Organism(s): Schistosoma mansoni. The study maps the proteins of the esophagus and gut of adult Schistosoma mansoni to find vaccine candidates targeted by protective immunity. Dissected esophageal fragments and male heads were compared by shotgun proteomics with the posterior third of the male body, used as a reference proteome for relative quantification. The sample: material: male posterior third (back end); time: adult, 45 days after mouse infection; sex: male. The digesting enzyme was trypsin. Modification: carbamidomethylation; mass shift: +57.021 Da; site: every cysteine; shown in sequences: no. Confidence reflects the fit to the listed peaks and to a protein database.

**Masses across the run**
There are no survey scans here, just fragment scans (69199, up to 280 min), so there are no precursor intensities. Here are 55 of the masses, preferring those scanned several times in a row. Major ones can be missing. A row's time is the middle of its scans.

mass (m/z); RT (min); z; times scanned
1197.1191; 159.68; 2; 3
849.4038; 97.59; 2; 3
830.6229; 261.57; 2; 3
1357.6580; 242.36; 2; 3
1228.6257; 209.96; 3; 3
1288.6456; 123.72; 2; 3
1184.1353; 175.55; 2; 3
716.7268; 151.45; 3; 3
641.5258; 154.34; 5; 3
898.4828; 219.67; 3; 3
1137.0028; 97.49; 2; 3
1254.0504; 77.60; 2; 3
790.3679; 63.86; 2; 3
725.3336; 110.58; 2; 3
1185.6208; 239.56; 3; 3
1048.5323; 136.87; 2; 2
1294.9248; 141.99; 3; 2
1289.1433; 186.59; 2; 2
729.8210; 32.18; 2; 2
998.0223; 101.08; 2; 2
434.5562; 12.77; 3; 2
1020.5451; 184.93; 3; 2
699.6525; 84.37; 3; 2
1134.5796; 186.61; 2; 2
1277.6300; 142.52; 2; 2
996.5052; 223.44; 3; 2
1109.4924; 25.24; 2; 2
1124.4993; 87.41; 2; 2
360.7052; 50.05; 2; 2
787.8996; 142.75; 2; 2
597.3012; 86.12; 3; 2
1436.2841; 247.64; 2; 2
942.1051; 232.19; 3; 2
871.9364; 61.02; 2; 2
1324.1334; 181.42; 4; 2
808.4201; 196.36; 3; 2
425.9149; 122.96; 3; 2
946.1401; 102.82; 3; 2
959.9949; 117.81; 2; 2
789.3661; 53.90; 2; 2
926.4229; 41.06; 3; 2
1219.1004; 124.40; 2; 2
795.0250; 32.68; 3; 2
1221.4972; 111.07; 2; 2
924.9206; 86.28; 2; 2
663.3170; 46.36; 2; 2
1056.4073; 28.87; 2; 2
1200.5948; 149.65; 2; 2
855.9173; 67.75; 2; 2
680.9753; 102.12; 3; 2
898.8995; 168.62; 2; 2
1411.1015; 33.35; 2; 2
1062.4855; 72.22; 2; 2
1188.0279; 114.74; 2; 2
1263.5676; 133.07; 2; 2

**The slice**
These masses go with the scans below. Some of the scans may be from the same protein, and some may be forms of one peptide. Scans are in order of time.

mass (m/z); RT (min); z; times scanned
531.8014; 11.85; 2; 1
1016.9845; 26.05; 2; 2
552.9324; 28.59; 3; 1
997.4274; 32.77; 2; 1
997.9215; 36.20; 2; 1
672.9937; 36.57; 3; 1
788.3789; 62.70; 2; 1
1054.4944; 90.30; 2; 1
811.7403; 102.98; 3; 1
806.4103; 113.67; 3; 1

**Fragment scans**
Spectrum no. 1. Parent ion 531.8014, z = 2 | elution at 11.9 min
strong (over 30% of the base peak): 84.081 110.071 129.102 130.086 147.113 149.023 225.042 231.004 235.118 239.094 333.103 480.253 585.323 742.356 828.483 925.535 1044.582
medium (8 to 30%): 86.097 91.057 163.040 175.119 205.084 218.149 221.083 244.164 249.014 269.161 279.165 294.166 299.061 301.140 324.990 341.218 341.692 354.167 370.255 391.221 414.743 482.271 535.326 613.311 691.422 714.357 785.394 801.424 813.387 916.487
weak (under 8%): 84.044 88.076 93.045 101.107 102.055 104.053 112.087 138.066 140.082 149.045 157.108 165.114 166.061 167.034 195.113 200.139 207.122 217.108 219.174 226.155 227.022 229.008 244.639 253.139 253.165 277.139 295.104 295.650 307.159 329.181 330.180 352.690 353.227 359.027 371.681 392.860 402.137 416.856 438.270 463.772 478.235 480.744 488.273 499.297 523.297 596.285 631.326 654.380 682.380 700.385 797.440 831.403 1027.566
Ions assigned:
147.113 → y1
244.164 → y2
341.218 → y3
438.270 → y4
535.326 → y5
691.422 → y6
828.483 → y7
414.743 → y7++
925.535 → y8
235.118 → b2
916.487 → b8
129.102 → y1-H2O
130.086 → y1-NH3
226.155 → y2-H2O
217.108 → b2-H2O
354.167 → b3-H2O
352.690 → b6-H2O++
801.424 → b7-H2O
207.122 → a2
391.221 → int. PHR
488.273 → int. PHRP
585.323 → int. PHRPP
682.380 → int. PHRPPP
84.081 → immonium K-NH3
101.107 → immonium K
110.071 → immonium H
112.087 → immonium R-NH3
Best candidate: HPHRPPPPK
Assignment confidence: 99%
Source protein: DH domain-containing protein (A0A3Q0KQR6)

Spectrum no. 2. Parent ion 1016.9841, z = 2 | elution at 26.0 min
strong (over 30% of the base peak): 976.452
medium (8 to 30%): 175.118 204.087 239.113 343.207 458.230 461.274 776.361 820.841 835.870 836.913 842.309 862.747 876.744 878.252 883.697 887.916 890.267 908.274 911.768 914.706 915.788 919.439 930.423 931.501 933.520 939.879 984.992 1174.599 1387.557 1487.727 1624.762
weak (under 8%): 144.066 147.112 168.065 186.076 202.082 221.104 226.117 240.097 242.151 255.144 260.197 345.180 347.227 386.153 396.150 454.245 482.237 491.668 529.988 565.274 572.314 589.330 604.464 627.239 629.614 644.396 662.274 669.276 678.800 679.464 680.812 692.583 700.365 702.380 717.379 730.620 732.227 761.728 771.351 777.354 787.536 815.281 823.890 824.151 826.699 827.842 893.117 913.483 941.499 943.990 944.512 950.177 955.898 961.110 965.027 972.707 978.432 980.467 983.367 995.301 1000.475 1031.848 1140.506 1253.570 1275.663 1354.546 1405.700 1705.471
Ions assigned:
147.112 → y1
260.197 → y2
347.227 → y3
461.274 → y4
589.330 → y5
717.379 → y6
1174.599 → y10
1275.663 → y11
776.361 → y13++
345.180 → b3
482.237 → b4
572.314 → y5-NH3
700.365 → y6-NH3
941.499 → y8-NH3
1487.727 → y13-CH4SO
226.117 → b2-H2O
565.274 → b5-CH4SO
Best candidate: DKTHM[+15.9949]ETSEQLQQNSLK
Assignment confidence: 90%
Source protein: DH domain-containing protein (A0A3Q0KQR6)

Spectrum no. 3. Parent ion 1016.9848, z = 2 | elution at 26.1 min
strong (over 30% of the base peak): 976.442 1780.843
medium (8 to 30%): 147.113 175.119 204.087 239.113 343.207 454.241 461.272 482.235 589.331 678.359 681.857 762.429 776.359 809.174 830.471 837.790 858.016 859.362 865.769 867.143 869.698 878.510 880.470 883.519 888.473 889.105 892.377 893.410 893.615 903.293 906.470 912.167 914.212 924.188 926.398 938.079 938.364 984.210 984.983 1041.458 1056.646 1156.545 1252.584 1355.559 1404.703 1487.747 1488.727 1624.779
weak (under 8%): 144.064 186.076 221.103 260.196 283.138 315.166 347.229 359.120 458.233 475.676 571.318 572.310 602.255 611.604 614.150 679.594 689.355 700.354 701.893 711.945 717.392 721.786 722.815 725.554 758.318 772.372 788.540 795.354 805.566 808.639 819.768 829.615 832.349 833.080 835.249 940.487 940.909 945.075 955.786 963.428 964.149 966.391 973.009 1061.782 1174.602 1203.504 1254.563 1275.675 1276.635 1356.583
Same precursor as scan 2 and at about the same time. Shared peaks include scan 2's y2, y3, y4, y5, y6, y10, y11 and y13++.
Ions assigned:
147.113 → y1
260.196 → y2
347.229 → y3
461.272 → y4
589.331 → y5
717.392 → y6
830.471 → y7
1174.602 → y10
1275.675 → y11
1404.703 → y12
776.359 → y13++
482.235 → b4
758.318 → b6
859.362 → b7
1203.504 → b10
602.255 → b10++
722.815 → b12++
571.318 → y5-H2O
572.310 → y5-NH3
700.354 → y6-NH3
1252.584 → b11-CH4SO
454.241 → a4
984.983 → parent-CH4SO++
Best candidate: DKTHM[+15.9949]ETSEQLQQNSLK
Assignment confidence: 99%
Source protein: DH domain-containing protein (A0A3Q0KQR6)

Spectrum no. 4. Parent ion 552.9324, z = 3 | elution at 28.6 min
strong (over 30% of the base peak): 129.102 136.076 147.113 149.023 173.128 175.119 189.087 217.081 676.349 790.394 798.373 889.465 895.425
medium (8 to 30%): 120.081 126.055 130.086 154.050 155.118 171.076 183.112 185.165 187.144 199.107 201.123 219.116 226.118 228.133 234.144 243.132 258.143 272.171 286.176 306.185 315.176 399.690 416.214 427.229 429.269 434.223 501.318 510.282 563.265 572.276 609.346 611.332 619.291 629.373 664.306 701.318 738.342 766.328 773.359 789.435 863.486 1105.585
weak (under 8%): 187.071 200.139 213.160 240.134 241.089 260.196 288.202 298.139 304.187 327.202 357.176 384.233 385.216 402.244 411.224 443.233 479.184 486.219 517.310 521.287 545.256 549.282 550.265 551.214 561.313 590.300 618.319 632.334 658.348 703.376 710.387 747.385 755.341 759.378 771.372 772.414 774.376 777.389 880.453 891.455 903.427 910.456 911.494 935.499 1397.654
Ions assigned:
175.119 → y1
272.171 → y2
789.435 → y6
1397.654 → y11
258.143 → b2
609.346 → y5-NH3
772.414 → y6-NH3
755.341 → y12-NH3++
240.134 → b2-H2O
136.076 → immonium Y
Best candidate: KENDYTDYPTRPR selected as M+2
Assignment confidence: 30%
Source protein: a variant or close relative of DH domain-containing protein (A0A3Q0KQR6), if the peptide is right

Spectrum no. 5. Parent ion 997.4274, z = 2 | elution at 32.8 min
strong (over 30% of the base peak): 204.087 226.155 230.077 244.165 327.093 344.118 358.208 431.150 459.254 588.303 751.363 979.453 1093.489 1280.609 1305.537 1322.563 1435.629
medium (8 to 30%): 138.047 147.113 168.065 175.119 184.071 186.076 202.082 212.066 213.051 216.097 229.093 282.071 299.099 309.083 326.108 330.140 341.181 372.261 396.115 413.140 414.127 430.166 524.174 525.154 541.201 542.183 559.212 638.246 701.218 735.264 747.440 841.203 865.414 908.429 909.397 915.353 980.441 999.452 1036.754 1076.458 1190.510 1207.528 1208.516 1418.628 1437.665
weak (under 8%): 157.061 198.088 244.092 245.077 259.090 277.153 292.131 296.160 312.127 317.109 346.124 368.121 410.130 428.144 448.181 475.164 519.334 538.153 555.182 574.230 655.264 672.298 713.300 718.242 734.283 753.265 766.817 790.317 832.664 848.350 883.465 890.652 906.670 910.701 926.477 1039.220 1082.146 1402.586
Ions assigned:
147.113 → y1
244.165 → y2
358.208 → y3
459.254 → y4
588.303 → y5
751.363 → y6
865.414 → y7
979.453 → y8
1093.489 → y9
1207.528 → y10
1322.563 → y11
1435.629 → y12
230.077 → b2
344.118 → b3
431.150 → b4
559.212 → b5
672.298 → b6
226.155 → y2-H2O
341.181 → y3-NH3
1076.458 → y9-NH3
1190.510 → y10-NH3
1305.537 → y11-NH3
1418.628 → y12-NH3
212.066 → b2-H2O
213.051 → b2-NH3
326.108 → b3-H2O
327.093 → b3-NH3
413.140 → b4-H2O
414.127 → b4-NH3
541.201 → b5-H2O
542.183 → b5-NH3
655.264 → b6-NH3
202.082 → a2
198.088 → int. SQ-H2O
216.097 → int. SQ
229.093 → int. NN
299.099 → int. DNS-H2O
317.109 → int. DNS
330.140 → int. NSQ
Best candidate: NDNSQIDNNNNYETNPK
Assignment confidence: 99%
Source protein: DH domain-containing protein (A0A3Q0KQR6)

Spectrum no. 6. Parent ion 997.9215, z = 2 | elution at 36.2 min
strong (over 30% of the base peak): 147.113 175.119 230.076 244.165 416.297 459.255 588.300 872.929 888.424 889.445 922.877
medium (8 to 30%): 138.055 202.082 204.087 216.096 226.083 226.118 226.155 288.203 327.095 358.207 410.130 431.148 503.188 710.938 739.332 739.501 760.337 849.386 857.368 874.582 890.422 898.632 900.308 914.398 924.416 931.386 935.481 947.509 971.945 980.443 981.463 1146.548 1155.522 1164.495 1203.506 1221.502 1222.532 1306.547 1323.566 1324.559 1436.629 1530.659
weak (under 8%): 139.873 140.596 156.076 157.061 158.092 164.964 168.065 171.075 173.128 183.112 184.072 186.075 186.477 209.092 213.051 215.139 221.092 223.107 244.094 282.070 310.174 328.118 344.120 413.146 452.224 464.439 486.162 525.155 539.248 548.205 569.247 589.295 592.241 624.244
Against scan 5, this peptide measures about 0.99 Da heavier. The peaks in common include scan 5's b2, b3, b4, y1, y2, y3, y4 and y5. Shifted by that mass: that scan's y8 to 980.443, y11 to 1323.566, y12 to 1436.629.
Ions assigned:
147.113 → y1
244.165 → y2
358.207 → y3
459.255 → y4
588.300 → y5
980.443 → y8
1323.566 → y11
1436.629 → y12
230.076 → b2
344.120 → b3
431.148 → b4
226.155 → y2-H2O
213.051 → b2-NH3
327.095 → b3-NH3
413.146 → b4-H2O
202.082 → a2
Best candidate: NDNSQIDNNN[+0.9840]NYETNPK
Assignment confidence: 55%
Close rivals: NDNSQIDNNNN[+0.9840]YETNPK - 35%
Too few site-determining ions to place the modification firmly.
Source protein: DH domain-containing protein (A0A3Q0KQR6)

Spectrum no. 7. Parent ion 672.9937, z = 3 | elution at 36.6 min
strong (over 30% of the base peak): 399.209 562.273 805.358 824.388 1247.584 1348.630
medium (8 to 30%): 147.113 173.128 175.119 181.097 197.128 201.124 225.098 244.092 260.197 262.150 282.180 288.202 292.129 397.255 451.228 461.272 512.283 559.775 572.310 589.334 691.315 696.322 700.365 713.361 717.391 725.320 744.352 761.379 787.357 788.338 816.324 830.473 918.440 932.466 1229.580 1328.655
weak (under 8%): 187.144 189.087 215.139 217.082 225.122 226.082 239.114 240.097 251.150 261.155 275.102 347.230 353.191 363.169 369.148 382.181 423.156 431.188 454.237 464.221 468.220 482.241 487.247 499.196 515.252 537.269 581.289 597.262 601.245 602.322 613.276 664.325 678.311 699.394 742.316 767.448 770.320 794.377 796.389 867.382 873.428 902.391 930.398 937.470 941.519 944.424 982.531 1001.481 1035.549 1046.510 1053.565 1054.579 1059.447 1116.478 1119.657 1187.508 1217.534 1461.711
Compared with scan 2, the neutral mass is about 15.99 Da lighter. The peaks in common include that scan's b4, y1, y2, y3, y4, y5 and y6.
Ions assigned:
147.113 → y1
260.197 → y2
347.230 → y3
461.272 → y4
589.334 → y5
717.391 → y6
830.473 → y7
482.241 → b4
613.276 → b5
742.316 → b6
930.398 → b8
1059.447 → b9
1187.508 → b10
572.310 → y5-NH3
700.365 → y6-NH3
941.519 → y8-NH3
464.221 → b4-H2O
454.237 → a4
Best candidate: DKTHMETSEQLQQNSLK
Assignment confidence: 90%
Source protein: DH domain-containing protein (A0A3Q0KQR6)

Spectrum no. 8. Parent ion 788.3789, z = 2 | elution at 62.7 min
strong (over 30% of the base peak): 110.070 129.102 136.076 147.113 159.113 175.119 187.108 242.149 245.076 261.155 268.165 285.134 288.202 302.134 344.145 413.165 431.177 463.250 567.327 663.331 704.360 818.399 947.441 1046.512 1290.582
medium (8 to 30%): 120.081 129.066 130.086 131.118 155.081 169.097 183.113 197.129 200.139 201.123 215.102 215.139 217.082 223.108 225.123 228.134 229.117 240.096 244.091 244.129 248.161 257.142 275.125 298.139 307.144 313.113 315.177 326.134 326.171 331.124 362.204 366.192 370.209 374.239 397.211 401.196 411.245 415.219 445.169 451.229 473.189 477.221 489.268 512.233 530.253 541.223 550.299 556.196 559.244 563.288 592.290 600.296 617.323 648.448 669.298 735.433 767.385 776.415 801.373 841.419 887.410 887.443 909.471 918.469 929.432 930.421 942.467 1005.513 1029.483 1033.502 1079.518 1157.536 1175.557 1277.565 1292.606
Ions assigned:
147.113 → y1
261.155 → y2
374.239 → y3
489.268 → y4
617.323 → y5
704.360 → y6
818.399 → y7
947.441 → y8
1046.512 → y9
1175.557 → y10
1290.582 → y11
187.108 → b2
530.253 → b5
129.102 → y1-H2O
130.086 → y1-NH3
244.129 → y2-NH3
600.296 → y5-NH3
801.373 → y7-NH3
929.432 → y8-H2O
930.421 → y8-NH3
1029.483 → y9-NH3
1157.536 → y10-H2O
169.097 → b2-H2O
268.165 → b3-H2O
512.233 → b5-H2O
159.113 → a2
302.134 → int. SVD
313.113 → int. ENS-H2O
326.134 → int. VDE-H2O
331.124 → int. ENS
344.145 → int. VDE
431.177 → int. SVDE
445.169 → int. NSQD
473.189 → int. DEVE
Best candidate: VSVDEVENSQDLNK
Assignment confidence: 99%
Source protein: DH domain-containing protein (A0A3Q0KQR6)

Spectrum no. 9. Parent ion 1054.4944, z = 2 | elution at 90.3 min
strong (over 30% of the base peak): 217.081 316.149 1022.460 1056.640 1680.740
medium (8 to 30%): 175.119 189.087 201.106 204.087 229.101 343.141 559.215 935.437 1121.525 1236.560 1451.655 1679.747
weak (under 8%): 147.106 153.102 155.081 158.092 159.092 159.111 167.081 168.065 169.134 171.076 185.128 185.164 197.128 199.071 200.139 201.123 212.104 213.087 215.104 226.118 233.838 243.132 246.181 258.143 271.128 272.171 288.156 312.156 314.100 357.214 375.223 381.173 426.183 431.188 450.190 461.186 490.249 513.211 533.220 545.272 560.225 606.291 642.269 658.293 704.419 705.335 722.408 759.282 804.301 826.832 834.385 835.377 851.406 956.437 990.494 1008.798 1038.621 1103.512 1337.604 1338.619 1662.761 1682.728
Ions assigned:
246.181 → y2
375.223 → y3
490.249 → y4
705.335 → y6
834.385 → y7
935.437 → y8
1022.460 → y9
1121.525 → y10
1236.560 → y11
1337.604 → y12
1451.655 → y13
1679.747 → y15
217.081 → b2
316.149 → b3
357.214 → y3-H2O
1103.512 → y10-H2O
199.071 → b2-H2O
189.087 → a2
288.156 → a3
201.106 → int. PM-CO
215.104 → int. DV
229.101 → int. PM
343.141 → int. PMN
559.215 → int. PMNTD
1680.740 → y15 M+1
Best candidate: SEVIPMNTDVSTENTDEVK
Assignment confidence: 90%
Source protein: DH domain-containing protein (A0A3Q0KQR6)

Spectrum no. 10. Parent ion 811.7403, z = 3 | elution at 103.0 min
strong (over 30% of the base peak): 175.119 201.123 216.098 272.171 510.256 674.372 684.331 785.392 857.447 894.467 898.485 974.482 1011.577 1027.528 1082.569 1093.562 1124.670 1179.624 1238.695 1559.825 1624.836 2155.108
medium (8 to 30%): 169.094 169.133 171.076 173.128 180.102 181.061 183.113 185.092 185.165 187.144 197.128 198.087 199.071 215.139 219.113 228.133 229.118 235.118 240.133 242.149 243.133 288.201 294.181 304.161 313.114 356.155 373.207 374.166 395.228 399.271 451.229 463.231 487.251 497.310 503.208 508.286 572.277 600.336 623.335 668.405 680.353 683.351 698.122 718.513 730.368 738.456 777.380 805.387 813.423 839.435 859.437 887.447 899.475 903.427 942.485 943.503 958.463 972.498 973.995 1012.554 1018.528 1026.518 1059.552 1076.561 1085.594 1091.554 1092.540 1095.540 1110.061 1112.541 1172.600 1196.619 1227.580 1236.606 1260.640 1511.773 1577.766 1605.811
Ions assigned:
294.181 → y2
395.228 → y3
510.256 → y4
623.335 → y5
857.447 → y7
216.098 → b2
374.166 → b4
487.251 → b5
1085.594 → b10
839.435 → y7-H2O
198.087 → b2-H2O
199.071 → b2-NH3
356.155 → b4-H2O
1196.619 → b11-H2O
Best candidate: TNTGITIIRDETM[+15.9949]NPHIDTFK
Assignment confidence: 90%
Source protein: DH domain-containing protein (A0A3Q0KQR6)

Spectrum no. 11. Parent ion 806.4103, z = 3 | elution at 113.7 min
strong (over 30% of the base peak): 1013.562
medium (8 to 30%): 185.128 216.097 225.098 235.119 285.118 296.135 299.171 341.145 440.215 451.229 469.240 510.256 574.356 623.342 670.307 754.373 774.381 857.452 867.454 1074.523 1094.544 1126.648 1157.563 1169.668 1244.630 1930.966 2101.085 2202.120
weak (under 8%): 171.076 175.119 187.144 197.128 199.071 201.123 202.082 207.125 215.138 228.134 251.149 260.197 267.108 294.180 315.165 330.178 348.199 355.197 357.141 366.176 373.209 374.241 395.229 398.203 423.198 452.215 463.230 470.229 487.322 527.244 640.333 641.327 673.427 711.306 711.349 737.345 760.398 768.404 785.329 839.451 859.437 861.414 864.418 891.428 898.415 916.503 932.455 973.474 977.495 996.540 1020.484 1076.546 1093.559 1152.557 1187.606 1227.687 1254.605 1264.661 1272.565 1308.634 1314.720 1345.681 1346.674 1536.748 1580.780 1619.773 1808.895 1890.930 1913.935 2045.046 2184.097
Compared with scan 10, this peptide measures about 15.99 Da lighter. Recurring here: that scan's b2, y2, y3, y4, y5 and y7.
Ions assigned:
294.180 → y2
395.229 → y3
510.256 → y4
623.342 → y5
760.398 → y6
857.452 → y7
1930.966 → y16
2101.085 → y18
2202.120 → y19
216.097 → b2
1913.935 → y16-NH3
2184.097 → y19-H2O
199.071 → b2-NH3
357.141 → b4-NH3
469.240 → b5-H2O
470.229 → b5-NH3
1890.930 → b17-NH3
366.176 → int. HID
373.209 → int. TGIT
463.230 → int. PHID
711.349 → int. PHIDTF
Best candidate: TNTGITIIRDETMNPHIDTFK
Assignment confidence: 90%
Source protein: DH domain-containing protein (A0A3Q0KQR6)
Apparently also in the isolation window: ALNSTLPNEVSLNIK, 2+, precursor 806.95. Ions: b2 185.128, y2 260.197, b3 299.171, y3 374.241, y4 487.322, y5 574.356, y6 673.427, y8 916.503, y9 1013.562, y10 1126.648, y11 1227.687, y12 1314.720

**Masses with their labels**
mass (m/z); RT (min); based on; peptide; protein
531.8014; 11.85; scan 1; HPHRPPPPK; DH domain-containing protein (A0A3Q0KQR6)
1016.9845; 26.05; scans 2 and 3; DKTHM[+15.9949]ETSEQLQQNSLK; DH domain-containing protein (A0A3Q0KQR6)
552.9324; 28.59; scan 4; KENDYTDYPTRPR selected as M+2 (only a guess); a variant or close relative of DH domain-containing protein (A0A3Q0KQR6), if the peptide is right
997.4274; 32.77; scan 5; NDNSQIDNNNNYETNPK; DH domain-containing protein (A0A3Q0KQR6)
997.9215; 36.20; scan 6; NDNSQIDNNN[+0.9840]NYETNPK (site uncertain); DH domain-containing protein (A0A3Q0KQR6)
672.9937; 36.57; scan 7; DKTHMETSEQLQQNSLK; DH domain-containing protein (A0A3Q0KQR6)
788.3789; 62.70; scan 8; VSVDEVENSQDLNK; DH domain-containing protein (A0A3Q0KQR6)
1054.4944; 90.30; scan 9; SEVIPMNTDVSTENTDEVK; DH domain-containing protein (A0A3Q0KQR6)
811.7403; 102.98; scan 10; TNTGITIIRDETM[+15.9949]NPHIDTFK; DH domain-containing protein (A0A3Q0KQR6)
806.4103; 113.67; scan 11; TNTGITIIRDETMNPHIDTFK; DH domain-containing protein (A0A3Q0KQR6)

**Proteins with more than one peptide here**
- Scans 1, 2, 3, 5, 6, 7, 8, 9, 10 and 11: 6 peptides of DH domain-containing protein (A0A3Q0KQR6). These scans cover residues 84-137, 141-157, 214-222 and 247-263 of its 1239 residues. Scan 4 may belong here too.